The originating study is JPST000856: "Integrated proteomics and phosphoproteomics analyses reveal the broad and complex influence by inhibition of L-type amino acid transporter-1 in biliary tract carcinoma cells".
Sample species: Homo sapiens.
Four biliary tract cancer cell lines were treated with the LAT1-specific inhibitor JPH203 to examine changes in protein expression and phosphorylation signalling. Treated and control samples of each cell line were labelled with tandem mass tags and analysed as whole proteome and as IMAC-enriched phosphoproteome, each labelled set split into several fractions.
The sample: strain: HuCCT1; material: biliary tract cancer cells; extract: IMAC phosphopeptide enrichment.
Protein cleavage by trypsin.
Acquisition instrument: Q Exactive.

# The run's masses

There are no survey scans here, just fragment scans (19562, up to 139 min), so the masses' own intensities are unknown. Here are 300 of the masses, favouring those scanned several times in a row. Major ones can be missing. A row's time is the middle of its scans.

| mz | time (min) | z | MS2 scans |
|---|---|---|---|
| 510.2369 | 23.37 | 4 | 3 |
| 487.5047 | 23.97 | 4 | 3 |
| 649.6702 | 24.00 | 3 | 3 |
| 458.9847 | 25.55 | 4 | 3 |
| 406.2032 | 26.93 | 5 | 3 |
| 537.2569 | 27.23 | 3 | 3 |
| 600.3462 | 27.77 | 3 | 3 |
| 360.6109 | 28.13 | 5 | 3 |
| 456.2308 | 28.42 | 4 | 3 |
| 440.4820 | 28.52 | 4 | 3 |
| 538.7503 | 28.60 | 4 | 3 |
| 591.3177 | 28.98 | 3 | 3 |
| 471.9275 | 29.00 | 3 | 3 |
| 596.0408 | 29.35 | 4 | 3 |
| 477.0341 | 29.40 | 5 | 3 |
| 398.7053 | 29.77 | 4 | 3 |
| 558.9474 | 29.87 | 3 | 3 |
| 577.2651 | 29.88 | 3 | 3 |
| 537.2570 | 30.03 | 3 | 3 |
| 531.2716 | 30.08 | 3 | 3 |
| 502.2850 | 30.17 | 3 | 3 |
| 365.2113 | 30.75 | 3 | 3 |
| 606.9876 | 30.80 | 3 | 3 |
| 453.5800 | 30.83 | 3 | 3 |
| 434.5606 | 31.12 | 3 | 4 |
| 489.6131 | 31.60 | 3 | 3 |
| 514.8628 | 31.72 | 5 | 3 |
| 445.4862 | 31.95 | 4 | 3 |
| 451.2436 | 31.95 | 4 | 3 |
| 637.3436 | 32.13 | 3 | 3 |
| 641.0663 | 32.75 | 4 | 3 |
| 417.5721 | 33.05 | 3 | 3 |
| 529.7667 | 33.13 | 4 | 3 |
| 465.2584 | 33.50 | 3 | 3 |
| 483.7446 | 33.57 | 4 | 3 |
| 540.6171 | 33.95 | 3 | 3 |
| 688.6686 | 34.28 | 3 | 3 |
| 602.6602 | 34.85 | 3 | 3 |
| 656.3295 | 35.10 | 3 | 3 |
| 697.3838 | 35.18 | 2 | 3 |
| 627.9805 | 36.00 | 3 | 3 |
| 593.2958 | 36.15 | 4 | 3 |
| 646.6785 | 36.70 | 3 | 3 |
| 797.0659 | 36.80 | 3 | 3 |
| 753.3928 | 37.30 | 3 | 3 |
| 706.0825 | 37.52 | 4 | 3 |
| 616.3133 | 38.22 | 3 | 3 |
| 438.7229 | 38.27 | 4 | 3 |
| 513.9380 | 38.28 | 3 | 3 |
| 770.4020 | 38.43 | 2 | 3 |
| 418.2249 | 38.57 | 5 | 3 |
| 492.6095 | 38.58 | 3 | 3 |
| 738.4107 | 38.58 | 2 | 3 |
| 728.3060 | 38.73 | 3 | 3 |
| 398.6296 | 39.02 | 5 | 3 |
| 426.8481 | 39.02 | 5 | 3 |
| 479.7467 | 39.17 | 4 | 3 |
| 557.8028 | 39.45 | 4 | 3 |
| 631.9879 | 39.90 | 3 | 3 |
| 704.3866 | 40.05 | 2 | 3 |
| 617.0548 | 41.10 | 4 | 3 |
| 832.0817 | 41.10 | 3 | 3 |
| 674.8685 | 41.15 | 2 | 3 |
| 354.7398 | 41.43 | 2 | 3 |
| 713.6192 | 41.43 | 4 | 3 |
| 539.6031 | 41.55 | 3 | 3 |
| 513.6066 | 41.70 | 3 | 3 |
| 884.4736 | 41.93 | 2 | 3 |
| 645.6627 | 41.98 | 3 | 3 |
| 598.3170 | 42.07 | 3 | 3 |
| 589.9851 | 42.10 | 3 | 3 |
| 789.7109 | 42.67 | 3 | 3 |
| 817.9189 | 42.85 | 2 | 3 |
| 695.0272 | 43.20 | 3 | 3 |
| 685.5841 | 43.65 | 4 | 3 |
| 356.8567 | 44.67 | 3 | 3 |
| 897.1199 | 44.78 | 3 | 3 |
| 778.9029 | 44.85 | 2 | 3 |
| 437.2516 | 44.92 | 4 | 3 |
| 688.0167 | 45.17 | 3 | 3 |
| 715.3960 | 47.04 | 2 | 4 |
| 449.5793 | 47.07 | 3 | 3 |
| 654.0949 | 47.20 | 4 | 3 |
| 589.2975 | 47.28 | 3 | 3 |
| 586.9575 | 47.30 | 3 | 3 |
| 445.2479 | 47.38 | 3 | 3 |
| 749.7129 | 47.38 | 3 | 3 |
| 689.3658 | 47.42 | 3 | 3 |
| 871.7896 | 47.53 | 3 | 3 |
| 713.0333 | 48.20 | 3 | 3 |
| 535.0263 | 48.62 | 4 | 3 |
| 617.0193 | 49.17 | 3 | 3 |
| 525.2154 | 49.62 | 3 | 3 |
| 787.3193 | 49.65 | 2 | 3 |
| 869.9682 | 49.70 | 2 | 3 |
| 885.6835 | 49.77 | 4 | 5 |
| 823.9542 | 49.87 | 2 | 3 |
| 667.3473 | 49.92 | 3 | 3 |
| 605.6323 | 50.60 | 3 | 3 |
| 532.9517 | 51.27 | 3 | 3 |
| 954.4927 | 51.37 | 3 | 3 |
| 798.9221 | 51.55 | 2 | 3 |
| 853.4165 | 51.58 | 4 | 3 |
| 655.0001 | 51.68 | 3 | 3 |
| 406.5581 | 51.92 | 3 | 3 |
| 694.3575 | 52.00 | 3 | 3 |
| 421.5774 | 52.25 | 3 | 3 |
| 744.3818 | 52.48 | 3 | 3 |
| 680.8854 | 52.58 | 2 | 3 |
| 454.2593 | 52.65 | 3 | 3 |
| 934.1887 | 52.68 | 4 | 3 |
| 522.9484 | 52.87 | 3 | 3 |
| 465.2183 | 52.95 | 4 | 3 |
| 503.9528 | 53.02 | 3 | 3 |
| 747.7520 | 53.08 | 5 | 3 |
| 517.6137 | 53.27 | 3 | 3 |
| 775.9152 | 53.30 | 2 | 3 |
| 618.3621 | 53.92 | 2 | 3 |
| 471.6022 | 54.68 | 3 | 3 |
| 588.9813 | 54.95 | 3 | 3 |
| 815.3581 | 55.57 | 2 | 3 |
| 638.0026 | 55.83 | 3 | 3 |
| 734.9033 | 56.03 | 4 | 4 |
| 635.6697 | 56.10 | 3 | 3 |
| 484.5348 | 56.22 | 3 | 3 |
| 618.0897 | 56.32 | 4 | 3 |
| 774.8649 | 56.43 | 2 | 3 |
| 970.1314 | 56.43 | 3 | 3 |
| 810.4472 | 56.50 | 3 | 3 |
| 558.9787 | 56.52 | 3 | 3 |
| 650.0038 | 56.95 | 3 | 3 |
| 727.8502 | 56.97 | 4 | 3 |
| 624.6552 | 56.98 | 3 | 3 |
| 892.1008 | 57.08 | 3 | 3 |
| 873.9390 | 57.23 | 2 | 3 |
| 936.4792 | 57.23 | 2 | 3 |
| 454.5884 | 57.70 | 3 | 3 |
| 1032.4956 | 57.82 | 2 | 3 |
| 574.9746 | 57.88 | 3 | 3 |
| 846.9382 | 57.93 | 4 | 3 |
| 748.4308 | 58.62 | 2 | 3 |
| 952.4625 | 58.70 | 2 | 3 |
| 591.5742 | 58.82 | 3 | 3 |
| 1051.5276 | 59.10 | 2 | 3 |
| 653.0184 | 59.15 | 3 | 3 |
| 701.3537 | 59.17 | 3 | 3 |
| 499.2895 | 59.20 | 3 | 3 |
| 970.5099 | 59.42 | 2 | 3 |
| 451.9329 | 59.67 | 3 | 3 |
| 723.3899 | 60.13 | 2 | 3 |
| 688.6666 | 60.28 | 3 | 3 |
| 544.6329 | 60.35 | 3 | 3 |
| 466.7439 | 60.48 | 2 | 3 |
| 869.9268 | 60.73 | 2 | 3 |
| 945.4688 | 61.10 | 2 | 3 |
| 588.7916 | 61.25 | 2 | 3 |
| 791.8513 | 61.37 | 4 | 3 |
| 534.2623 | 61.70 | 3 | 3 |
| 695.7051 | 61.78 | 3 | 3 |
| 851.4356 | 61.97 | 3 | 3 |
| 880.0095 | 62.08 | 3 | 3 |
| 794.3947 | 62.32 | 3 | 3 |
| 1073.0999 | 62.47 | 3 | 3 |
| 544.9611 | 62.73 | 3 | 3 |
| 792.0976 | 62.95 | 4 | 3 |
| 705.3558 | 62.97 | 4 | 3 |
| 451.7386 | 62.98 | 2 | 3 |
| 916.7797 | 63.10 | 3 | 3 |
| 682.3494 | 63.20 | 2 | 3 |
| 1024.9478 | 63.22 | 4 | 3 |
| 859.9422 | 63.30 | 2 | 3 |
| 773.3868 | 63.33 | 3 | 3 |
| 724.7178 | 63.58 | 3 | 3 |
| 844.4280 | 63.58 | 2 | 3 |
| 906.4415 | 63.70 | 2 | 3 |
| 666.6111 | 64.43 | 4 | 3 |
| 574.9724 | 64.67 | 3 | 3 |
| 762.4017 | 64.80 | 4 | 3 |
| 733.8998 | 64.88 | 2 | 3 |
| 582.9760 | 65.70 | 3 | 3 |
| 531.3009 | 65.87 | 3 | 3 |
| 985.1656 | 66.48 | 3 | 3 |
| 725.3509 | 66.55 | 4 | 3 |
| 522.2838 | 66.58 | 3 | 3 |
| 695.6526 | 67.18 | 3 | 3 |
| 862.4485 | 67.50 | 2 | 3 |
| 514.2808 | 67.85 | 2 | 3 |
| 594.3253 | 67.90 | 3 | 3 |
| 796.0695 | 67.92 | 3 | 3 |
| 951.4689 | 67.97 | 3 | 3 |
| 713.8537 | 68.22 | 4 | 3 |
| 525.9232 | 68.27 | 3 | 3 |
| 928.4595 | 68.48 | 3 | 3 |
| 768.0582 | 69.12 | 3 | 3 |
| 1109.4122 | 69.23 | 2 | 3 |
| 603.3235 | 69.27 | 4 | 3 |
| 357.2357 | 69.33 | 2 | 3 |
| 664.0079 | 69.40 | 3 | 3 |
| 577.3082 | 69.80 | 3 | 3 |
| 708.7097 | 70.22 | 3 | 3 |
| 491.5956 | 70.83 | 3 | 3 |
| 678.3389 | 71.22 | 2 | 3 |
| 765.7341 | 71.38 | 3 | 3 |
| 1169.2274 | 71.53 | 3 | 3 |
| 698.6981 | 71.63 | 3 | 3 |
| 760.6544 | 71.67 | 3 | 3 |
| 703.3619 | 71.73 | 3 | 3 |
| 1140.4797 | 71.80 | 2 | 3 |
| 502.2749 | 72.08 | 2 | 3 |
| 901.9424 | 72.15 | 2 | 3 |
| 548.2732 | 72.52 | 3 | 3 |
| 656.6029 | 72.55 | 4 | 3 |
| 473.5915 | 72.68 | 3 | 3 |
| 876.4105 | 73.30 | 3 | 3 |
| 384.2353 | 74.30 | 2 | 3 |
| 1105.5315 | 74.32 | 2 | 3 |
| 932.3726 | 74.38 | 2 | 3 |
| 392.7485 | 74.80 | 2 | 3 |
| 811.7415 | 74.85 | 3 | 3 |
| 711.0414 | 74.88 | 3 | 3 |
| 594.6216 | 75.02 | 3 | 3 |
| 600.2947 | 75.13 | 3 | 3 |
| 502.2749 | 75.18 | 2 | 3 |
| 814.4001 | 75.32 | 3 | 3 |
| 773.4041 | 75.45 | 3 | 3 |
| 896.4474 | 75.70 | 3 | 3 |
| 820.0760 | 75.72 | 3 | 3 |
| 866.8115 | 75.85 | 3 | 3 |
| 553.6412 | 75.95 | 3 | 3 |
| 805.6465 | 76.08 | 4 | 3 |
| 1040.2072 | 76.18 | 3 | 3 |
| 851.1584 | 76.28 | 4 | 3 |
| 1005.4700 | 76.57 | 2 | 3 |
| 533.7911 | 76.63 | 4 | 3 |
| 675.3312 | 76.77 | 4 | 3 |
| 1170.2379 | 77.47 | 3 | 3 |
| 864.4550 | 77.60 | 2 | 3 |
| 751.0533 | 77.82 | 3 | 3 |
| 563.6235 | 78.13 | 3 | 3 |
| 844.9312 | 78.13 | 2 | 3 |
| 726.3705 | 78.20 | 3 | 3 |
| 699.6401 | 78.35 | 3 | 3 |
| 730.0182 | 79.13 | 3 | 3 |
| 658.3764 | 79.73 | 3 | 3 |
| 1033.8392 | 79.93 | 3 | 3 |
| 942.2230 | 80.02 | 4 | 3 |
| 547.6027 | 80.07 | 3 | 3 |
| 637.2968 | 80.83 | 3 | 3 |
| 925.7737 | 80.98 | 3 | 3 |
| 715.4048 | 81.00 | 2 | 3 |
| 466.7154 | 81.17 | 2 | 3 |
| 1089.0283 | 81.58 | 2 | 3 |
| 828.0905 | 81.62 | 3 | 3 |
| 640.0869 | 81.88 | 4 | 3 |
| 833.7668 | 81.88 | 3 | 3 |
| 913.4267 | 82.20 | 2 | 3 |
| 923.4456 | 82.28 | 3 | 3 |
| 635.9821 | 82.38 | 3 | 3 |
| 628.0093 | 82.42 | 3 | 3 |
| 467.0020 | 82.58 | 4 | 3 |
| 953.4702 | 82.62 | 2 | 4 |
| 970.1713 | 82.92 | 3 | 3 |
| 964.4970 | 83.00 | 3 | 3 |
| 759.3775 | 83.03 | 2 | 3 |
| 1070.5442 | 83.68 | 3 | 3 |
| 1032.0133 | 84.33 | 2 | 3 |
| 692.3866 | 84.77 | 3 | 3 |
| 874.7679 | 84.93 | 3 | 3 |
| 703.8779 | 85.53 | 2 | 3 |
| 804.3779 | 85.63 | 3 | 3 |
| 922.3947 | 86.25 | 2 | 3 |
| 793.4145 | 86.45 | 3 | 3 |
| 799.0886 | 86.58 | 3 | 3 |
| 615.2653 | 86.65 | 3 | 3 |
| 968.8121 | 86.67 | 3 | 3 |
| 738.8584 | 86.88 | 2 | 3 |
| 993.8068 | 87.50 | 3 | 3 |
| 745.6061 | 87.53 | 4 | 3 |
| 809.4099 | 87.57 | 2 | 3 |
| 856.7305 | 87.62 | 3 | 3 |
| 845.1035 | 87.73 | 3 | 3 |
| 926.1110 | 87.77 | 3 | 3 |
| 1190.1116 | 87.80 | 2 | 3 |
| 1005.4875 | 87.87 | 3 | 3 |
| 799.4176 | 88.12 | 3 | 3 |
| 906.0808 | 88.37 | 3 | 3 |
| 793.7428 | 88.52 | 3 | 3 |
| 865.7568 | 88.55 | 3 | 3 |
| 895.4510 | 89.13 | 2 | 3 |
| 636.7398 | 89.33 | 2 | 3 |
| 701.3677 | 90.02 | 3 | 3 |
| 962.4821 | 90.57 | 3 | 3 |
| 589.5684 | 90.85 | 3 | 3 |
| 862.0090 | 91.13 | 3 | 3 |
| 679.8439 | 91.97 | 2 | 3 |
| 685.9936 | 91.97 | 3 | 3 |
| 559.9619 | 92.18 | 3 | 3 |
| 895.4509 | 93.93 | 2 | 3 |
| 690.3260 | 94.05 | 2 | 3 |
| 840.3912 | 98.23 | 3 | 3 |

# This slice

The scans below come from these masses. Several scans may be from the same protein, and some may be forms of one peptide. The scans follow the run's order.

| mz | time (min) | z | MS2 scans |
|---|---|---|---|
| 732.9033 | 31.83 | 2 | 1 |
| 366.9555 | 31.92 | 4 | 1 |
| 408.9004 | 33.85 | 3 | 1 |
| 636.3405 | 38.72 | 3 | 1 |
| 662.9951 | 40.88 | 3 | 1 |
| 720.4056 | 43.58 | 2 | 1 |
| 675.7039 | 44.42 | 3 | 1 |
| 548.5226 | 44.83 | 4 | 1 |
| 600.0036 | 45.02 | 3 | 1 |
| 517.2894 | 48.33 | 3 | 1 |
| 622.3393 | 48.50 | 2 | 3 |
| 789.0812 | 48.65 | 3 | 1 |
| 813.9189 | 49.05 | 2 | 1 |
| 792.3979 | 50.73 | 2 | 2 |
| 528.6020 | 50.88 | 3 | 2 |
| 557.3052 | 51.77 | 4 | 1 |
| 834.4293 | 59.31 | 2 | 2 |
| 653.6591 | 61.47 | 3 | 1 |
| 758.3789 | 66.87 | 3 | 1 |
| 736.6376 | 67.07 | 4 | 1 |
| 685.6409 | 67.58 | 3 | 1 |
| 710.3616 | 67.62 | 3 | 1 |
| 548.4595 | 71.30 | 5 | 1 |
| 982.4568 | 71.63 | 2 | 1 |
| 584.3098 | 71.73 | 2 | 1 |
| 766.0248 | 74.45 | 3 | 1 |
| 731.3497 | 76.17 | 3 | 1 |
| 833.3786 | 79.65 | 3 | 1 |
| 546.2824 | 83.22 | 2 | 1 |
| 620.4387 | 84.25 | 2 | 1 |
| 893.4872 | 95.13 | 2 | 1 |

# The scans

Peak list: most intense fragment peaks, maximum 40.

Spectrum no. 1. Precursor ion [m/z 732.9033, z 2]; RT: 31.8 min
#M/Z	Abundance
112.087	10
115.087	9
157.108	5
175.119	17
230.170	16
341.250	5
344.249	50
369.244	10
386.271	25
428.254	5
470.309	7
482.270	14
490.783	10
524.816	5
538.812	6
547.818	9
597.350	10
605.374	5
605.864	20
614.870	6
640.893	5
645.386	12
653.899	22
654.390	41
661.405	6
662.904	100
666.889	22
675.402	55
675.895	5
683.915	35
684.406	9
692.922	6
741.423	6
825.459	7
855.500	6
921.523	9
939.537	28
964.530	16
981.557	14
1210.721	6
ID: [+229.1629]-RPSGNRT[+79.9663]LVR
Certainty: 95%
Protein: Anoctamin-1 (ANO1, Q5XXA6)
Peaks accounted for: imm. R-NH3 = 112.09 | y1-H2O = 157.11 | y1 = 175.12 | intact tag = 230.17 | b1 = 386.27 | y4-H3PO4 = 470.31 | b7-H3PO4^2 = 490.78 | parent-H3PO4^2 = 683.92 | b5 = 741.42 | y9-H3PO4 = 981.56

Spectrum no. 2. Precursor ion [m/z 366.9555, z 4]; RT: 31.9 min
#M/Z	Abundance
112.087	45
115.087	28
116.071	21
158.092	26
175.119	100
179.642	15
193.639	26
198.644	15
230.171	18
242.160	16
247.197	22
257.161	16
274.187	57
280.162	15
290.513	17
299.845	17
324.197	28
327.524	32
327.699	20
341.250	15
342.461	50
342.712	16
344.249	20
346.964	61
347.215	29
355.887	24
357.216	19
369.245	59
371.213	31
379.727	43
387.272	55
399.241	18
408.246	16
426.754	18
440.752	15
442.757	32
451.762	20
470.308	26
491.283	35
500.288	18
ID: [+229.1629]-RPSGNRT[+79.9663]LVR
Certainty: 80%
Alternative assignments: [+229.1629]-RPS[+79.9663]GNRTLVR (15%)
Protein: Anoctamin-1 (ANO1, Q5XXA6)
Peaks accounted for (top candidate): imm. R-NH3 = 112.09 | y1-NH3 = 158.09 | y1 = 175.12 | b1^2 = 193.64 | intact tag = 230.17 | y2-NH3 = 257.16 | y2 = 274.19 | b6^3 = 299.85 | parent-H3PO4^4 = 342.46 | parent-H3PO4^4 13C = 342.71 | b5^2 = 371.21 | y3 = 387.27 | y7-H3PO4^2 = 399.24 | b6-NH3^2 = 440.75 | y8-H3PO4^2 = 442.76 | y4-H3PO4 = 470.31 | y9-H3PO4^2 = 491.28

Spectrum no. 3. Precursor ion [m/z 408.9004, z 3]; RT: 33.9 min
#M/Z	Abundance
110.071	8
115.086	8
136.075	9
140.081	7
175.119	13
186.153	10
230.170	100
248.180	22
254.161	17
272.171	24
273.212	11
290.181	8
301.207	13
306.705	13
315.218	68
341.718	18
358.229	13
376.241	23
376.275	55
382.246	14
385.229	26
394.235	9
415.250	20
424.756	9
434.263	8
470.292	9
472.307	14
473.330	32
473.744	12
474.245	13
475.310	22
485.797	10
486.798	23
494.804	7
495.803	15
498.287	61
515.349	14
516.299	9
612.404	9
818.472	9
ID: [+229.1629]-AGGT[+79.9663]PRK[+229.1629]
Certainty: 70%
Protein: Histone H1.2 (H1-2, P16403), if the peptide is right
Peaks accounted for: intact tag = 230.17 | a1 = 273.21 | b1 = 301.21 | y3-NH3^2 = 306.71 | y3^2 = 315.22 | b2 = 358.23 | parent-H3PO4^3 = 376.24 | y1 = 376.28 | b3 = 415.25 | b4-H3PO4 = 498.29 | y2-NH3 = 515.35 | y3-NH3 = 612.40

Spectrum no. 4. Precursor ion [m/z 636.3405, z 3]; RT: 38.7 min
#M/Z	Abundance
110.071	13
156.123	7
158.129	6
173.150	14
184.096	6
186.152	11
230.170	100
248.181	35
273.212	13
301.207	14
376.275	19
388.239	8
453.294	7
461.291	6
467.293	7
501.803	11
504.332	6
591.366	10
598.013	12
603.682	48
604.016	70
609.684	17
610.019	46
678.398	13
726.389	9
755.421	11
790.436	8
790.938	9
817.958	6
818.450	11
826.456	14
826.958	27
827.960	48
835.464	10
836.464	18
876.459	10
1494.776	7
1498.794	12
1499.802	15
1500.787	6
ID: [+229.1629]-ASTSK[+229.1629]S[+79.9663]ESSQK[+229.1629]
Certainty: 90%
Alternative assignments: [+229.1629]-ASTS[+79.9663]K[+229.1629]SESSQK[+229.1629] (5%)
Protein: Small ribosomal subunit protein eS6 (RPS6, P62753)
Peaks accounted for (top candidate): intact tag = 230.17 | a1 = 273.21 | b1 = 301.21 | y1 = 376.28 | b2 = 388.24 | a3 = 461.29 | b5^2 = 467.29 | b6-H3PO4^2 = 501.80 | y2 = 504.33 | y3 = 591.37 | parent-H3PO4^3 = 603.68 | parent-H3PO4^3 13C = 604.02 | y4 = 678.40 | y6-H3PO4 = 876.46

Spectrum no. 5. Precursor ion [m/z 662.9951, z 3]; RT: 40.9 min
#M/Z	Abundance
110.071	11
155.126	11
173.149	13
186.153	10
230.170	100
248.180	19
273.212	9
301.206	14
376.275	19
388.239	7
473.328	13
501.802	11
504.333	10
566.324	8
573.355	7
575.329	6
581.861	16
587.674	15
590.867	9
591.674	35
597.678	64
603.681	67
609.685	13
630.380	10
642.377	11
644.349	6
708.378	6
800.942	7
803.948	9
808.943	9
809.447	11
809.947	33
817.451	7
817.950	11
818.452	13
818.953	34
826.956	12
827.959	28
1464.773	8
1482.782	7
ID: [+229.1629]-ASTSK[+229.1629]S[+79.9663]ESS[+79.9663]QK[+229.1629]
Certainty: 30%
Alternative assignments: [+229.1629]-ASTS[+79.9663]K[+229.1629]SESS[+79.9663]QK[+229.1629] (20%); [+229.1629]-AST[+79.9663]SK[+229.1629]SESS[+79.9663]QK[+229.1629] (20%); [+229.1629]-ASTSK[+229.1629]S[+79.9663]ES[+79.9663]SQK[+229.1629] (5%)
Protein: Small ribosomal subunit protein eS6 (RPS6, P62753), if the peptide is right
Peaks accounted for (top candidate): intact tag = 230.17 | a1 = 273.21 | b1 = 301.21 | y1 = 376.28 | b2 = 388.24 | b6-H3PO4^2 = 501.80 | y2 = 504.33 | b7-H3PO4^2 = 566.32 | y3-H3PO4 = 573.36

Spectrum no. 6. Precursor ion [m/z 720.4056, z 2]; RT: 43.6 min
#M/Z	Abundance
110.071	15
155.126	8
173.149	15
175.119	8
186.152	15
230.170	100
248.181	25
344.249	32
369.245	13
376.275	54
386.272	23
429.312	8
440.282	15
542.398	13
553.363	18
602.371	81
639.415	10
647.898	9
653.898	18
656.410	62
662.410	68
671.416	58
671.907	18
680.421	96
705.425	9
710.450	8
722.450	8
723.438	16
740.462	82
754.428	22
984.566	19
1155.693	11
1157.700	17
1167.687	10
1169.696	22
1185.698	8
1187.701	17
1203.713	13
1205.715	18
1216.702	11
ID: [+229.1629]-RAIST[+79.9663]PEK[+229.1629]
Certainty: 65%
Alternative assignments: [+229.1629]-RAIS[+79.9663]TPEK[+229.1629] (25%)
Protein: Condensin-2 complex subunit D3 (NCAPD3, P42695)
Peaks accounted for (top candidate): intact tag = 230.17 | y1 = 376.28 | b1 = 386.27 | a2 = 429.31 | b2-NH3 = 440.28 | a3 = 542.40 | b3-NH3 = 553.36 | y3 = 602.37 | b4-H2O = 639.42 | parent-H3PO4^2 = 671.42 | b5-H3PO4 = 740.46

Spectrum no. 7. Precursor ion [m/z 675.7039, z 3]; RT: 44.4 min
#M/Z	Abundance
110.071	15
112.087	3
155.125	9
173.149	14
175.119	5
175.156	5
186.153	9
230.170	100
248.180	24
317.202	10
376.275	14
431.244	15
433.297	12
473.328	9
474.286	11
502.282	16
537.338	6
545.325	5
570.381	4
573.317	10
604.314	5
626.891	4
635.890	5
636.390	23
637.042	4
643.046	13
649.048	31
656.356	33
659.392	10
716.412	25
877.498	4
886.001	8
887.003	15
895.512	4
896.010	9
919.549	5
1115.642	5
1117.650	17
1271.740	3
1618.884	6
ID: [+229.1629]-SNAAT[+79.9663]PTK[+229.1629]GPEGK[+229.1629]
Certainty: 99%
Protein: Histone-lysine N-methyltransferase, H3 lysine-79 specific (DOT1L, Q8TEK3)
Peaks accounted for: intact tag = 230.17 | b1 = 317.20 | y1 = 376.28 | b2 = 431.24 | y2 = 433.30 | a3 = 474.29 | b3 = 502.28 | y6^2 = 537.34 | a4 = 545.33 | b4 = 573.32 | y8^2 = 636.39 | parent-H3PO4^3 = 643.05 | b5-H3PO4 = 656.36 | y4 = 659.39 | y5 = 716.41

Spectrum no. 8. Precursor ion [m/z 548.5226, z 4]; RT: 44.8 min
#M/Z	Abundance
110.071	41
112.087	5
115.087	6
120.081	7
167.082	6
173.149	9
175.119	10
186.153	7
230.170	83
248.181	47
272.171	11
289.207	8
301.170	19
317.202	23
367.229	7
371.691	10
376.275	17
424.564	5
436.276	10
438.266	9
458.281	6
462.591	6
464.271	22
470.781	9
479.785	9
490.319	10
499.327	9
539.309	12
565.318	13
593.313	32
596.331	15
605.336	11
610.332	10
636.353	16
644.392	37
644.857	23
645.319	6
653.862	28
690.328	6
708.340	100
ID: [+229.1629]-SFEDPPNHARS[+79.9663]PGNK[+229.1629]
Certainty: 99%
Protein: DNA (cytosine-5)-methyltransferase 1 (DNMT1, P26358)
Peaks accounted for: imm. H = 110.07 | imm. R-NH3 = 112.09 | imm. F = 120.08 | intact tag = 230.17 | a1 = 289.21 | b1 = 317.20 | y1 = 376.28 | a2 = 436.28 | b2 = 464.27 | y7-H3PO4^2 = 470.78 | y2 = 490.32 | y8-H3PO4^2 = 539.31 | a3 = 565.32 | b3 = 593.31 | y9-H3PO4^2 = 596.33 | y4 = 644.39 | y10-H3PO4^2 = 644.86 | y9^2 = 645.32 | b4-H2O = 690.33 | b4 = 708.34

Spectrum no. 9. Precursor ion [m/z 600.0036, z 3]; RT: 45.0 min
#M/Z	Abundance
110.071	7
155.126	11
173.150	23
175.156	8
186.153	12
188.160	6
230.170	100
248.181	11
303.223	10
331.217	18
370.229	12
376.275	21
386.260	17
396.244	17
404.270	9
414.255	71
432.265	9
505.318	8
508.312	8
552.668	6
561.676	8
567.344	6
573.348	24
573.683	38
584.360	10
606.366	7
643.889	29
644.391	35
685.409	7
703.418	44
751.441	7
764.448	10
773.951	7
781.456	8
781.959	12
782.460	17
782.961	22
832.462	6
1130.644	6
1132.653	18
ID: [+229.1629]-TT[+79.9663]PK[+229.1629]EPTEK[+229.1629]
Certainty: 98%
Protein: DNA (cytosine-5)-methyltransferase 1 (DNMT1, P26358)
Peaks accounted for: intact tag = 230.17 | a1 = 303.22 | b1 = 331.22 | y1 = 376.28 | b2-H3PO4 = 414.26 | y2 = 505.32 | parent-H3PO4^3 = 567.34 | int(PK[+229.1629]E) = 584.36 | y3 = 606.37 | y7^2 = 643.89 | y7^2 13C = 644.39 | y4-H2O = 685.41 | y4 = 703.42 | int(PK[+229.1629]EPT) = 782.46 | y5 = 832.46

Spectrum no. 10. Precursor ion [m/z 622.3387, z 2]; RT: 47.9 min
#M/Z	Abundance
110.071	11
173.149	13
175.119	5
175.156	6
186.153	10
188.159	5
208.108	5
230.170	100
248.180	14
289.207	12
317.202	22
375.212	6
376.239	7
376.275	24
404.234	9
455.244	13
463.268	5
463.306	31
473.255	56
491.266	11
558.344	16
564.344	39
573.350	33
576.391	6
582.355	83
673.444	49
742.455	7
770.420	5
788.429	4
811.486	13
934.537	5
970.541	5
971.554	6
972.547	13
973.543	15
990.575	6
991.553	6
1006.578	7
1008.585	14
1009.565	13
ID: [+229.1629]-SSS[+79.9663]PLSK[+229.1629]
Certainty: 99%
Protein: Ubiquitin-like modifier-activating enzyme 1 (UBA1, P22314) (or a close relative)
Peaks accounted for: intact tag = 230.17 | a1 = 289.21 | b1 = 317.20 | a2 = 376.24 | y1 = 376.28 | b2 = 404.23 | y2 = 463.31 | b3-H3PO4 = 473.26 | parent-H3PO4^2 = 573.35 | y3 = 576.39 | y4 = 673.44 | b6-H3PO4 = 770.42

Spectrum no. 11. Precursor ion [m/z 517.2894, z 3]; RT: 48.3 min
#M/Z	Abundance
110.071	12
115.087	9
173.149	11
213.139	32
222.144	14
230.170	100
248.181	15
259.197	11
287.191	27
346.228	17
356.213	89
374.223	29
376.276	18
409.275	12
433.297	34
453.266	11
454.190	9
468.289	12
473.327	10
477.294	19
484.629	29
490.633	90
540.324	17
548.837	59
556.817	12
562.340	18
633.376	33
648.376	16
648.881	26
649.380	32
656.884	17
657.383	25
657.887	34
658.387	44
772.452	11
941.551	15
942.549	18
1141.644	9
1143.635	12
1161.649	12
ID: [+229.1629]-GS[+79.9663]PPLRAEGK[+229.1629]
Certainty: 99%
Protein: Ganglioside-induced differentiation-associated protein 1 (GDAP1, Q8TB36)
Peaks accounted for: intact tag = 230.17 | a1 = 259.20 | b1 = 287.19 | b2-H3PO4 = 356.21 | y1 = 376.28 | y2 = 433.30 | b3-H3PO4 = 453.27 | b2 = 454.19 | parent-H3PO4^3 = 484.63 | y8-NH3^2 = 540.32 | y8^2 = 548.84 | y3 = 562.34 | y4 = 633.38 | y5-NH3 = 772.45

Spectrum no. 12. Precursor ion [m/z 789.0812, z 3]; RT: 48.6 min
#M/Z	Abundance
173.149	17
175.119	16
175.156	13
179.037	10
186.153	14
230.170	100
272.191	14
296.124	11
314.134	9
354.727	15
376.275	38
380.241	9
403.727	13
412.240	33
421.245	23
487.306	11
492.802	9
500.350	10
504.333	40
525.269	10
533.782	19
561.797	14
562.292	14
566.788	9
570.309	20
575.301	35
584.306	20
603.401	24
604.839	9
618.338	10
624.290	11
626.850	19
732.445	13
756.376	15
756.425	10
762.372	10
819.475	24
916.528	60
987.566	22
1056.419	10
ID: [+229.1629]-RRPS[+79.9663]DENTIAPSEVQK[+229.1629]
Certainty: 95%
Protein: Liprin-beta-1 (PPFIBP1, Q86W92)
Peaks accounted for: intact tag = 230.17 | int(PSE-H2O) = 296.12 | int(PSE) = 314.13 | b4-H3PO4^2 = 354.73 | y1 = 376.28 | b5-H3PO4^2 = 412.24 | y2-NH3 = 487.31 | y2 = 504.33 | b7-H3PO4^2 = 533.78 | b8-H3PO4^2 = 584.31 | y3 = 603.40 | b8-H2O^2 = 624.29 | y4 = 732.45 | parent-H3PO4^3 = 756.43 | y5 = 819.48 | y6 = 916.53 | y7 = 987.57

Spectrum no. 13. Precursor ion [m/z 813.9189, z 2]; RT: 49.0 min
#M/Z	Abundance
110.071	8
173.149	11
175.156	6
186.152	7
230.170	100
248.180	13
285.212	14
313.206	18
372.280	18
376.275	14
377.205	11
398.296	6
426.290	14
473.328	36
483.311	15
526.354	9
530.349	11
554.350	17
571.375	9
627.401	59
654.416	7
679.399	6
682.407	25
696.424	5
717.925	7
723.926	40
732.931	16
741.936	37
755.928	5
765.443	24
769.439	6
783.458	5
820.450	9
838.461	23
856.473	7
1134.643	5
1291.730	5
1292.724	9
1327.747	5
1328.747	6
ID: [+229.1629]-M[+15.9949]IGAQSS[+79.9663]PGPK[+229.1629]
Certainty: 90%
Alternative assignments: [+229.1629]-M[+15.9949]IGAQS[+79.9663]SPGPK[+229.1629] (5%)
Protein: Triple functional domain protein (TRIO, O75962)
Peaks accounted for (top candidate): intact tag = 230.17 | y1 = 376.28 | b1 = 377.21 | b2-CH4SO = 426.29 | y2 = 473.33 | b3-CH4SO = 483.31 | y3 = 530.35 | b4-CH4SO = 554.35 | y4 = 627.40 | b5-CH4SO = 682.41 | y5-H3PO4 = 696.42 | b6-CH4SO = 769.44 | y6-H3PO4 = 783.46

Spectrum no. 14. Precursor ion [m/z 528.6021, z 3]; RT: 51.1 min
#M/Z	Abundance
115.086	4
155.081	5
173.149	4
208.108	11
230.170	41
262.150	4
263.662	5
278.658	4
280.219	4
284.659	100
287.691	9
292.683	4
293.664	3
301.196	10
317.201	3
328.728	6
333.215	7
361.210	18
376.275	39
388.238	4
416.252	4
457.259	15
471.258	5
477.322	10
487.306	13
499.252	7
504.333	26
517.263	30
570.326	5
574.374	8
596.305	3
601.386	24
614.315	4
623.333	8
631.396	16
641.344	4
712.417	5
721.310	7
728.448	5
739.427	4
ID: [+229.1629]-MSS[+79.9663]PPSSPQK[+229.1629]
Certainty: 65%
Alternative assignments: [+229.1629]-MSSPPSS[+79.9663]PQK[+229.1629] (15%); [+229.1629]-MS[+79.9663]SPPSSPQK[+229.1629] (10%); [+229.1629]-MSSPPS[+79.9663]SPQK[+229.1629] (5%)
Protein: Fibronectin type-III domain-containing protein 3A (FNDC3A, Q9Y2H6)
Peaks accounted for (top candidate): intact tag = 230.17 | y3-NH3^2 = 292.68 | y3^2 = 301.20 | a1 = 333.22 | b1 = 361.21 | y1 = 376.28 | y2-NH3 = 487.31 | y2 = 504.33 | b3-H3PO4 = 517.26 | y3 = 601.39 | b4-H3PO4 = 614.32

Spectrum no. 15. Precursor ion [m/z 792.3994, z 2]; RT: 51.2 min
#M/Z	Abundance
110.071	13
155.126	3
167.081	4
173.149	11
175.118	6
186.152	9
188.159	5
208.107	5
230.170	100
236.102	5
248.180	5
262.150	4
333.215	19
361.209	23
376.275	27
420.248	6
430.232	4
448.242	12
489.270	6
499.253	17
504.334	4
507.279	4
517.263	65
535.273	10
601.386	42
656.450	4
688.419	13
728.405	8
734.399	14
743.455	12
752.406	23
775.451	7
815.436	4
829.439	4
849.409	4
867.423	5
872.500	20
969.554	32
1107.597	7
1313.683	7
ID: [+229.1629]-MSS[+79.9663]PPSSPQK[+229.1629]
Certainty: 99%
Protein: Fibronectin type-III domain-containing protein 3A (FNDC3A, Q9Y2H6)
Peaks accounted for: intact tag = 230.17 | a1 = 333.22 | b1 = 361.21 | y1 = 376.28 | a2 = 420.25 | b2-H2O = 430.23 | b2 = 448.24 | y2 = 504.33 | b3-H3PO4 = 517.26 | y3 = 601.39 | y4 = 688.42 | y5 = 775.45 | y6 = 872.50 | y7 = 969.55

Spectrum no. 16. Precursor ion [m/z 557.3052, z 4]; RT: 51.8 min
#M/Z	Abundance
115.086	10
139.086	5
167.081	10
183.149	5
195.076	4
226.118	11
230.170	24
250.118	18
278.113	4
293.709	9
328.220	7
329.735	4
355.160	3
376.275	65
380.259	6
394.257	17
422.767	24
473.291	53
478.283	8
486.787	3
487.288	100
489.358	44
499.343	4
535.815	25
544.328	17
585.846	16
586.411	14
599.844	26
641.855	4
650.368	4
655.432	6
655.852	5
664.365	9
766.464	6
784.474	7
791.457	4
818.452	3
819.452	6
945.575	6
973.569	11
ID: unknown

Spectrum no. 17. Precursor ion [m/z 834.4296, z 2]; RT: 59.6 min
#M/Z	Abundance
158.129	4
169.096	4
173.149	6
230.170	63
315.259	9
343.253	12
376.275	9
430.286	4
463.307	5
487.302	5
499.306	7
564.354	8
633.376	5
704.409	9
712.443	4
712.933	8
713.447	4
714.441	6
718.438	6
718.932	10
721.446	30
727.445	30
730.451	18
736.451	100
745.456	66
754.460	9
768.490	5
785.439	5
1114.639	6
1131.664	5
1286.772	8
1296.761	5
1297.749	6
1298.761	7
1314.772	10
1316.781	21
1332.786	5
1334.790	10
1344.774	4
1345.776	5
ID: [+229.1629]-LSS[+79.9663]LRAS[+79.9663]TSK[+229.1629]
Certainty: 95%
Protein: Small ribosomal subunit protein eS6 (RPS6, P62753)
Peaks accounted for: intact tag = 230.17 | a1 = 315.26 | b1 = 343.25 | y1 = 376.28 | b2 = 430.29 | y2 = 463.31 | y7-H3PO4^2 = 487.30 | b3-H3PO4 = 499.31 | y3 = 564.35 | y4-H3PO4 = 633.38 | y5-H3PO4 = 704.41 | b5-H3PO4 = 768.49 | parent-H3PO4^2 = 785.44

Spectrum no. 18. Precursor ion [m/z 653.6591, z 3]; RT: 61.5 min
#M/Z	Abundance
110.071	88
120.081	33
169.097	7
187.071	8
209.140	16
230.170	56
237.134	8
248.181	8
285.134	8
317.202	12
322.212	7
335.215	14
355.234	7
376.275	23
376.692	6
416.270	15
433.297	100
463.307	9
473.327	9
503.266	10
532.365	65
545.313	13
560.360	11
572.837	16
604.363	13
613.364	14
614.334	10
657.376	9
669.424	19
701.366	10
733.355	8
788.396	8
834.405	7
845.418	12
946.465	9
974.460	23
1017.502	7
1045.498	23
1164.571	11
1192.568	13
ID: [+229.1629]-SVES[+79.9663]SSGEAFHVGK[+229.1629]
Certainty: 55%
Alternative assignments: [+229.1629]-SVESS[+79.9663]SGEAFHVGK[+229.1629] (25%); [+229.1629]-SVESSS[+79.9663]GEAFHVGK[+229.1629] (15%)
Protein: Alpha-2-HS-glycoprotein (AHSG, P12763, Bos taurus), a common contaminant
Peaks accounted for (top candidate): imm. H = 110.07 | imm. F = 120.08 | int(GE) = 187.07 | int(HV-CO) = 209.14 | intact tag = 230.17 | int(HV) = 237.13 | int(FH) = 285.13 | b1 = 317.20 | y4^2 = 335.22 | y1 = 376.28 | b2 = 416.27 | y2 = 433.30 | y3 = 532.37 | b3 = 545.31 | b4-H3PO4 = 614.33 | y4 = 669.42 | b5-H3PO4 = 701.37 | b6-H3PO4 = 788.40 | b7-H3PO4 = 845.42 | b8-H3PO4 = 974.46 | b9-H3PO4 = 1045.50 | b10-H3PO4 = 1192.57

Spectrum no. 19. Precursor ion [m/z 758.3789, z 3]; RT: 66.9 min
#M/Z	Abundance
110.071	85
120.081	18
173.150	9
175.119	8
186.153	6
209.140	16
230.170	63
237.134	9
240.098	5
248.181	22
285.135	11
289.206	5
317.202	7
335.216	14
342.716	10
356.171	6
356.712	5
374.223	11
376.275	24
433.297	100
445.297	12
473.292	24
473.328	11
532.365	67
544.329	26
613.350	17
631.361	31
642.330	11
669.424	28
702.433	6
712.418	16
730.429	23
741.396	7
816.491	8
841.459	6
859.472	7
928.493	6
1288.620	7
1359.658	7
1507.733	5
ID: [+229.1629]-SGVASVES[+79.9663]SSGEAFHVGK[+229.1629]
Certainty: 55%
Alternative assignments: [+229.1629]-SGVASVESSS[+79.9663]GEAFHVGK[+229.1629] (25%); [+229.1629]-SGVASVESS[+79.9663]SGEAFHVGK[+229.1629] (20%)
Protein: Alpha-2-HS-glycoprotein (AHSG, P12763, Bos taurus), a common contaminant
Peaks accounted for (top candidate): imm. H = 110.07 | imm. F = 120.08 | int(HV-CO) = 209.14 | intact tag = 230.17 | int(HV) = 237.13 | int(FH) = 285.14 | a1 = 289.21 | b1 = 317.20 | y4^2 = 335.22 | int(AFH) = 356.17 | b2 = 374.22 | y1 = 376.28 | y2 = 433.30 | a3 = 445.30 | b3 = 473.29 | y3 = 532.37 | b4 = 544.33 | b5-H2O = 613.35 | b5 = 631.36 | y4 = 669.42 | a6 = 702.43 | b6-H2O = 712.42 | b6 = 730.43 | y5 = 816.49 | b7-H2O = 841.46 | b7 = 859.47 | b8-H3PO4 = 928.49 | b12-H3PO4 = 1288.62 | b13-H3PO4 = 1359.66

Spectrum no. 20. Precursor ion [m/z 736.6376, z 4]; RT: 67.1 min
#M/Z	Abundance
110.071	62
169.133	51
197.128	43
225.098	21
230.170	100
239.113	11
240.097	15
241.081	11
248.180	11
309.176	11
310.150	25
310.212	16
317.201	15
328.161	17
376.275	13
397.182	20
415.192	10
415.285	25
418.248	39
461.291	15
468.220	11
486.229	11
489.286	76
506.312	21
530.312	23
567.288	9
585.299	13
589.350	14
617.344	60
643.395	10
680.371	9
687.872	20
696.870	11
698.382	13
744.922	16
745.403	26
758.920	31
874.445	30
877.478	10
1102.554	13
ID: unidentified

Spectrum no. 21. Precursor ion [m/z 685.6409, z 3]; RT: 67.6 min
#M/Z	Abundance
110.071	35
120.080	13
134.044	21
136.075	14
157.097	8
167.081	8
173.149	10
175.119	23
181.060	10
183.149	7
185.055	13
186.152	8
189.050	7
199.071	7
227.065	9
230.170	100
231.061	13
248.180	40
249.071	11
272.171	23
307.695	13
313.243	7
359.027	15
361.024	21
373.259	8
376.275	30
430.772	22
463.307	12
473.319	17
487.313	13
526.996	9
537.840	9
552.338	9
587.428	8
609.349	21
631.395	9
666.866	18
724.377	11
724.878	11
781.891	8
ID: [+229.1629]-K[+229.1629]WSLEDDDDDEDD
Certainty: 99%
Protein: Probable ATP-dependent RNA helicase DDX46 (DDX46, Q7L014)
Peaks accounted for: y1 = 134.04 | intact tag = 230.17 | y2-H2O = 231.06 | y2 = 249.07 | b3^2 = 430.77 | b4^2 = 487.31 | b1 = 587.43 | b6^2 = 609.35 | b7^2 = 666.87 | b8^2 = 724.38 | b8^2 13C = 724.88 | b9^2 = 781.89

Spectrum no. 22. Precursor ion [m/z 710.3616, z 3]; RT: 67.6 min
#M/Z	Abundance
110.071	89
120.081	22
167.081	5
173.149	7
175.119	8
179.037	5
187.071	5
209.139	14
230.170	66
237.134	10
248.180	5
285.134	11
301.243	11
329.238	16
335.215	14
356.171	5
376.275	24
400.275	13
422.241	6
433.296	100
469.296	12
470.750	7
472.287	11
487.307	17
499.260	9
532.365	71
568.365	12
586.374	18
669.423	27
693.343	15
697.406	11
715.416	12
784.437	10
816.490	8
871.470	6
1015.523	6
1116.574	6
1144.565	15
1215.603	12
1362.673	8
ID: [+229.1629]-VASVES[+79.9663]SSGEAFHVGK[+229.1629]
Certainty: 65%
Alternative assignments: [+229.1629]-VASVESS[+79.9663]SGEAFHVGK[+229.1629] (20%); [+229.1629]-VASVESSS[+79.9663]GEAFHVGK[+229.1629] (15%)
Protein: Alpha-2-HS-glycoprotein (AHSG, P12763, Bos taurus), a common contaminant
Peaks accounted for (top candidate): imm. H = 110.07 | imm. F = 120.08 | int(GE) = 187.07 | int(HV-CO) = 209.14 | intact tag = 230.17 | int(HV) = 237.13 | int(FH) = 285.13 | a1 = 301.24 | b1 = 329.24 | y4^2 = 335.22 | int(AFH) = 356.17 | y1 = 376.28 | b2 = 400.28 | y2 = 433.30 | b3-H2O = 469.30 | b3 = 487.31 | y3 = 532.37 | b4-H2O = 568.37 | b4 = 586.37 | y4 = 669.42 | b5-H2O = 697.41 | b5 = 715.42 | b6-H3PO4 = 784.44 | y5 = 816.49 | b7-H3PO4 = 871.47 | b9-H3PO4 = 1015.52 | b10-H3PO4 = 1144.57 | b11-H3PO4 = 1215.60 | b12-H3PO4 = 1362.67

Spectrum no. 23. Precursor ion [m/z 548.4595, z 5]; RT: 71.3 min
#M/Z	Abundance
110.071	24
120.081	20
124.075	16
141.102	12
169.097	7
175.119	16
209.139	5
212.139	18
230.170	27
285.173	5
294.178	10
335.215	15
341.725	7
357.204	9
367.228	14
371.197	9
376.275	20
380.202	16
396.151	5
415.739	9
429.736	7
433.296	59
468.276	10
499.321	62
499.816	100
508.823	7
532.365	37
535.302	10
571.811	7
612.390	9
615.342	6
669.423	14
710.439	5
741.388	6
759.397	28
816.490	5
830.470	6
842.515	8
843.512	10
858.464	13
ID: [+229.1629]-HTFSGVAS[+79.9663]VESSS[+79.9663]GEAFHVGK[+229.1629]
Certainty: 30%
Alternative assignments: [+229.1629]-HTFSGVASVESS[+79.9663]S[+79.9663]GEAFHVGK[+229.1629] (30%); [+229.1629]-HTFSGVASVES[+79.9663]SS[+79.9663]GEAFHVGK[+229.1629] (20%); [+229.1629]-HTFSGVAS[+79.9663]VES[+79.9663]SSGEAFHVGK[+229.1629] (5%)
Protein: Alpha-2-HS-glycoprotein (AHSG, P12763, Bos taurus), a common contaminant
Peaks accounted for (top candidate): imm. H = 110.07 | imm. F = 120.08 | intact tag = 230.17 | y4^2 = 335.22 | b1 = 367.23 | b5-H2O^2 = 371.20 | y1 = 376.28 | b5^2 = 380.20 | b6^2 = 429.74 | y2 = 433.30 | b2 = 468.28 | y3 = 532.37 | y9-H3PO4^2 = 571.81 | b3 = 615.34 | y4 = 669.42 | b5-H2O = 741.39 | b5 = 759.40 | y5 = 816.49 | a6 = 830.47 | b6 = 858.46

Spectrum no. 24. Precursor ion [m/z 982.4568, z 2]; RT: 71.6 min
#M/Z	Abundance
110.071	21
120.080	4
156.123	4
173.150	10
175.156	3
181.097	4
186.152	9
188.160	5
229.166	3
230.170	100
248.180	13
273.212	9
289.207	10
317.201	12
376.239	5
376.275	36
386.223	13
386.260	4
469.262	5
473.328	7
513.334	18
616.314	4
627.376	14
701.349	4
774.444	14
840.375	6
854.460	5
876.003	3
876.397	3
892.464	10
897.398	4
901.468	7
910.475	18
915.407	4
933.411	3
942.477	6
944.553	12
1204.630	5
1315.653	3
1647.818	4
ID: [+229.1629]-SS[+79.9663]M[+15.9949]EMEGIFNHK[+229.1629]
Certainty: 95%
Protein: Triple functional domain protein (TRIO, O75962)
Peaks accounted for: imm. H = 110.07 | imm. F = 120.08 | intact tag = 230.17 | a1 = 289.21 | b1 = 317.20 | y1 = 376.28 | b2-H3PO4 = 386.22 | y2 = 513.33 | y3 = 627.38 | y4 = 774.44 | y6 = 944.55 | y8 = 1204.63 | y9-H2O = 1315.65

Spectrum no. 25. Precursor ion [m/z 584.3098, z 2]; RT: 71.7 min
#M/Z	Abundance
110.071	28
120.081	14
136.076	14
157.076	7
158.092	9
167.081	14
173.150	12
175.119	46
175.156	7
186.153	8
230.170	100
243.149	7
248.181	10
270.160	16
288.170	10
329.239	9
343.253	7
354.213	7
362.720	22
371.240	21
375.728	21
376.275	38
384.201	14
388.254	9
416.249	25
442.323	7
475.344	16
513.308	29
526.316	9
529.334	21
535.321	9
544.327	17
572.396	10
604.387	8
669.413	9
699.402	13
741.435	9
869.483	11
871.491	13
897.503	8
ID: [+229.1629]-WLTS[+79.9663]PVR
Certainty: 85%
Alternative assignments: [+229.1629]-WLT[+79.9663]SPVR (5%)
Protein: Triple functional domain protein (TRIO, O75962) (or a close relative)
Peaks accounted for (top candidate): y1-NH3 = 158.09 | y1 = 175.12 | intact tag = 230.17 | y3-NH3 = 354.21 | y3 = 371.24 | a1 = 388.25 | b1 = 416.25 | b2 = 529.33 | parent-H3PO4^2 = 535.32 | b4-H3PO4 = 699.40

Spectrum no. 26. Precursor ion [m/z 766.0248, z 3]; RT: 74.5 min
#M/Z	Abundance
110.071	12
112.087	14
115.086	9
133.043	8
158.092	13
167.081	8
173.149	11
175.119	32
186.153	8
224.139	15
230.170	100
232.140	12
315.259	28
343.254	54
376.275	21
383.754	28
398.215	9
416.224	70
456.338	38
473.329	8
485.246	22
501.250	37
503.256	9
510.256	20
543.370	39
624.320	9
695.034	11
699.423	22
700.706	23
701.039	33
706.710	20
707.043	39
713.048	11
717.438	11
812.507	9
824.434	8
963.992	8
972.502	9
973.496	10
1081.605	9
ID: [+229.1629]-LLSSSLT[+79.9663]ADC[+57.0215]SLRS[+79.9663]PSGR
Certainty: 55%
Alternative assignments: [+229.1629]-LLSSS[+79.9663]LTADC[+57.0215]SLRS[+79.9663]PSGR (15%); [+229.1629]-LLSSSLT[+79.9663]ADC[+57.0215]S[+79.9663]LRSPSGR (10%); [+229.1629]-LLSS[+79.9663]SLTADC[+57.0215]SLRS[+79.9663]PSGR (5%)
Protein: N-alpha-acetyltransferase 30 (NAA30, Q147X3)
Peaks accounted for (top candidate): imm. R-NH3 = 112.09 | imm. C(cam) = 133.04 | y1-NH3 = 158.09 | y1 = 175.12 | intact tag = 230.17 | y2 = 232.14 | a1 = 315.26 | b1 = 343.25 | y4-H2O = 398.22 | y4 = 416.22 | b2 = 456.34 | y5-H3PO4 = 485.25 | y9-H3PO4^2 = 501.25 | b3 = 543.37 | b5-H2O = 699.42 | b5 = 717.44 | b6-H2O = 812.51

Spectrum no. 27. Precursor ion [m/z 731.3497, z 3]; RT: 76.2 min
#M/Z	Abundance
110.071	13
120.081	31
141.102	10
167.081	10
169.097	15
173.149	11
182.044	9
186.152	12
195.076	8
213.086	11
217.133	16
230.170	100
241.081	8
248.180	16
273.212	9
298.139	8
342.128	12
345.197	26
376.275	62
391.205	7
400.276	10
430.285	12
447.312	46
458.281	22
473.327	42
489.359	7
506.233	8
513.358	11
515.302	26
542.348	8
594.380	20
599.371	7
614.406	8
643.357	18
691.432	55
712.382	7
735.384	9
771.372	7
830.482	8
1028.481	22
ID: [+229.1629]-DLGQS[+79.9663]NSDLDM[+15.9949]PFAK[+229.1629]
Certainty: 65%
Alternative assignments: [+229.1629]-DLGQSNS[+79.9663]DLDM[+15.9949]PFAK[+229.1629] (35%)
Protein: Liprin-beta-1 (PPFIBP1, Q86W92)
Peaks accounted for (top candidate): imm. F = 120.08 | intact tag = 230.17 | b1 = 345.20 | y1 = 376.28 | a2 = 430.29 | y2 = 447.31 | b2 = 458.28 | b3 = 515.30 | y3 = 594.38 | b4 = 643.36 | y4 = 691.43 | b5-H3PO4 = 712.38 | b8-H3PO4 = 1028.48

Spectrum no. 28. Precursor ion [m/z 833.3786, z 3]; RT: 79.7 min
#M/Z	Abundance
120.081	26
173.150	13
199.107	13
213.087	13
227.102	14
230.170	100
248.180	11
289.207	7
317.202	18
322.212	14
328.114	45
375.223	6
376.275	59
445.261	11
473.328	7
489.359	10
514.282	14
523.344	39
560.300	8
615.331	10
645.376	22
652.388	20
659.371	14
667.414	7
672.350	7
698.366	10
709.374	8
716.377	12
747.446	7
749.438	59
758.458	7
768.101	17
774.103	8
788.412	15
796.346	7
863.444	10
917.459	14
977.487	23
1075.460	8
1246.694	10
ID: [+229.1629]-SQS[+79.9663]TTFNPDDMSEPEFK[+229.1629]
Certainty: 80%
Alternative assignments: [+229.1629]-SQST[+79.9663]TFNPDDMSEPEFK[+229.1629] (10%); [+229.1629]-SQSTT[+79.9663]FNPDDMSEPEFK[+229.1629] (5%)
Protein: Liprin-beta-1 (PPFIBP1, Q86W92)
Peaks accounted for (top candidate): imm. F = 120.08 | int(EP-CO) = 199.11 | int(PD) = 213.09 | int(EP) = 227.10 | intact tag = 230.17 | a1 = 289.21 | b1 = 317.20 | int(PDD) = 328.11 | y4^2 = 375.22 | y1 = 376.28 | b2 = 445.26 | b3-H3PO4 = 514.28 | y2 = 523.34 | b4-H3PO4 = 615.33 | y3 = 652.39 | b5-H3PO4 = 716.38 | y4 = 749.44 | b5-H2O = 796.35 | b6-H3PO4 = 863.44 | b7-H3PO4 = 977.49 | b7 = 1075.46

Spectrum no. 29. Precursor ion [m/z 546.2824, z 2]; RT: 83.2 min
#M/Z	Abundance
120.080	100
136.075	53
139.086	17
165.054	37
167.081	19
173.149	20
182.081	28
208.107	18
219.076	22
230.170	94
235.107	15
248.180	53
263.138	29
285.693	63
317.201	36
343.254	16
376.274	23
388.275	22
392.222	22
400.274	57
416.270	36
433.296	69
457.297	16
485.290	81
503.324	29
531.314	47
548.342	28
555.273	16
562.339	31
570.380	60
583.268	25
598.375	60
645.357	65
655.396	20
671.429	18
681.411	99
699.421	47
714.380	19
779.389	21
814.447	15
ID: [+229.1629]-SVS[+79.9663]LTIY
Certainty: 99%
Protein: Wee1-like protein kinase (WEE1, P30291)
Peaks accounted for: imm. Y = 136.08 | y1 = 182.08 | intact tag = 230.17 | b1 = 317.20 | a2 = 388.28 | b2 = 416.27 | b3-H3PO4 = 485.29 | a3 = 555.27 | b3 = 583.27 | b4-H3PO4 = 598.38 | b5-H3PO4 = 699.42 | b5-H2O = 779.39

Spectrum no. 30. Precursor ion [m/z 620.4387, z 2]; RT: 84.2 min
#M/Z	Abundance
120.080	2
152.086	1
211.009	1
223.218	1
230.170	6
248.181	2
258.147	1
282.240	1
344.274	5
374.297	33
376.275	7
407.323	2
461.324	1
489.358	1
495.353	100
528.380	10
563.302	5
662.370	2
ID: unassigned

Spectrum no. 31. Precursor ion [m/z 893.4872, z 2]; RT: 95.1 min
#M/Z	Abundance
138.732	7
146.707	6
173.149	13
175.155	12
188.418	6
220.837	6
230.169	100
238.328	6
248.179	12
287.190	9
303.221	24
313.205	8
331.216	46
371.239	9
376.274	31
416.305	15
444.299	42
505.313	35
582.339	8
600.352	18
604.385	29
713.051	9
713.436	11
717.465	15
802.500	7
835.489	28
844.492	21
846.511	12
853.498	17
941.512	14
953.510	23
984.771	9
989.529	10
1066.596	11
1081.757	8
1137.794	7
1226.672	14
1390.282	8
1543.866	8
ID: [+229.1629]-TISS[+79.9663]LEEIVEK[+229.1629]
Certainty: 70%
Alternative assignments: [+229.1629]-TIS[+79.9663]SLEEIVEK[+229.1629] (30%)
Protein: Transmembrane protein 192 (TMEM192, Q8IY95)
Peaks accounted for (top candidate): intact tag = 230.17 | a1 = 303.22 | b1 = 331.22 | y1 = 376.27 | a2 = 416.31 | b2 = 444.30 | y2 = 505.31 | b4-H3PO4 = 600.35 | y3 = 604.39 | b5-H3PO4 = 713.44 | y4 = 717.47 | parent-H3PO4^2 = 844.49 | y5 = 846.51

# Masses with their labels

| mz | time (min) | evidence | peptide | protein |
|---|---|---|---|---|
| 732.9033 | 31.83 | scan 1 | [+229.1629]-RPSGNRT[+79.9663]LVR | ANO1 |
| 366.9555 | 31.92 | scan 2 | [+229.1629]-RPSGNRT[+79.9663]LVR (site uncertain) | ANO1 |
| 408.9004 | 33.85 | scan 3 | [+229.1629]-AGGT[+79.9663]PRK[+229.1629] (uncertain) | H1-2, if the peptide is right |
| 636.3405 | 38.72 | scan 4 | [+229.1629]-ASTSK[+229.1629]S[+79.9663]ESSQK[+229.1629] (site uncertain) | RPS6 |
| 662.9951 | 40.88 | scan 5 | [+229.1629]-ASTSK[+229.1629]S[+79.9663]ESS[+79.9663]QK[+229.1629] (only a guess) | RPS6, if the peptide is right |
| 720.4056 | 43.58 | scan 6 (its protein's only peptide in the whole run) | [+229.1629]-RAIST[+79.9663]PEK[+229.1629] (site uncertain) | NCAPD3 (rests on one peptide) |
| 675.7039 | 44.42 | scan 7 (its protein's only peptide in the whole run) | [+229.1629]-SNAAT[+79.9663]PTK[+229.1629]GPEGK[+229.1629] | DOT1L (rests on one peptide) |
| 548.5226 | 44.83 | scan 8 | [+229.1629]-SFEDPPNHARS[+79.9663]PGNK[+229.1629] | DNMT1 |
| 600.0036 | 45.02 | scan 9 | [+229.1629]-TT[+79.9663]PK[+229.1629]EPTEK[+229.1629] | DNMT1 |
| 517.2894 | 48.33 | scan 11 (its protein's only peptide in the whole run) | [+229.1629]-GS[+79.9663]PPLRAEGK[+229.1629] | GDAP1 (rests on one peptide) |
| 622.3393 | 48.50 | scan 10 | [+229.1629]-SSS[+79.9663]PLSK[+229.1629] | UBA1 (or a close relative) |
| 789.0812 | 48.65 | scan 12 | [+229.1629]-RRPS[+79.9663]DENTIAPSEVQK[+229.1629] | PPFIBP1 |
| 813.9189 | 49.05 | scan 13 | [+229.1629]-M[+15.9949]IGAQSS[+79.9663]PGPK[+229.1629] (site uncertain) | TRIO |
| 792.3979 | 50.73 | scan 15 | [+229.1629]-MSS[+79.9663]PPSSPQK[+229.1629] | FNDC3A |
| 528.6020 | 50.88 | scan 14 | [+229.1629]-MSS[+79.9663]PPSSPQK[+229.1629] (site uncertain) | FNDC3A |
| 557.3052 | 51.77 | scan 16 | unassigned | - |
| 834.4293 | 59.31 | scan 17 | [+229.1629]-LSS[+79.9663]LRAS[+79.9663]TSK[+229.1629] | RPS6 |
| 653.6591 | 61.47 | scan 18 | [+229.1629]-SVES[+79.9663]SSGEAFHVGK[+229.1629] (site uncertain) | AHSG of Bos taurus, a contaminant |
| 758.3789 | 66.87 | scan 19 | [+229.1629]-SGVASVES[+79.9663]SSGEAFHVGK[+229.1629] (site uncertain) | AHSG of Bos taurus, a contaminant |
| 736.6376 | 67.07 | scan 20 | unassigned | - |
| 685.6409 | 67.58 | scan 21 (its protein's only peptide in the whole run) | [+229.1629]-K[+229.1629]WSLEDDDDDEDD | DDX46 (rests on one peptide) |
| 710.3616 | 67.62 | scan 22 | [+229.1629]-VASVES[+79.9663]SSGEAFHVGK[+229.1629] (site uncertain) | AHSG of Bos taurus, a contaminant |
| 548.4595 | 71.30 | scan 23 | [+229.1629]-HTFSGVAS[+79.9663]VESSS[+79.9663]GEAFHVGK[+229.1629] (site uncertain) | AHSG of Bos taurus, a contaminant |
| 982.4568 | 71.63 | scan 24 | [+229.1629]-SS[+79.9663]M[+15.9949]EMEGIFNHK[+229.1629] | TRIO |
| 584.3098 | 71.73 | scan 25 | [+229.1629]-WLTS[+79.9663]PVR (site uncertain) | TRIO (or a close relative) |
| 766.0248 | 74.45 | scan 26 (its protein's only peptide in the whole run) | [+229.1629]-LLSSSLT[+79.9663]ADC[+57.0215]SLRS[+79.9663]PSGR (site uncertain) | NAA30 (rests on one peptide) |
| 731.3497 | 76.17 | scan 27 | [+229.1629]-DLGQS[+79.9663]NSDLDM[+15.9949]PFAK[+229.1629] (site uncertain) | PPFIBP1 |
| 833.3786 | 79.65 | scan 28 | [+229.1629]-SQS[+79.9663]TTFNPDDMSEPEFK[+229.1629] (site uncertain) | PPFIBP1 |
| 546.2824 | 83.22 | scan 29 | [+229.1629]-SVS[+79.9663]LTIY | WEE1 |
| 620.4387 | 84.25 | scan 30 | unassigned | - |
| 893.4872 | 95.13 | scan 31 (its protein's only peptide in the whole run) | [+229.1629]-TISS[+79.9663]LEEIVEK[+229.1629] (site uncertain) | TMEM192 (rests on one peptide) |

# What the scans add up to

- Scans 4 and 17: 2 peptides of Small ribosomal subunit protein eS6 (RPS6, P62753). These scans cover residues 234-249 of its 249 residues. Scan 5 may belong here too.
- Scans 8 and 9: 2 peptides of DNA (cytosine-5)-methyltransferase 1 (DNMT1, P26358). These scans cover residues 327-335 and 1095-1109 of its 1616 residues.
- Scans 12, 27 and 28: 3 peptides of Liprin-beta-1 (PPFIBP1, Q86W92). These scans cover residues 599-615, 632-646 and 791-806 of its 1011 residues.
- Scans 13, 24 and 25: 3 peptides of Triple functional domain protein (TRIO, O75962). These scans cover residues 1723-1734, 1757-1767 and 1776-1782 of its 3097 residues. 1 of the peptides could also come from a close relative.
- Scans 18, 19, 22 and 23: 4 peptides of Alpha-2-HS-glycoprotein (AHSG, P12763, Bos taurus), a common contaminant. These scans cover residues 313-333 of its 359 residues.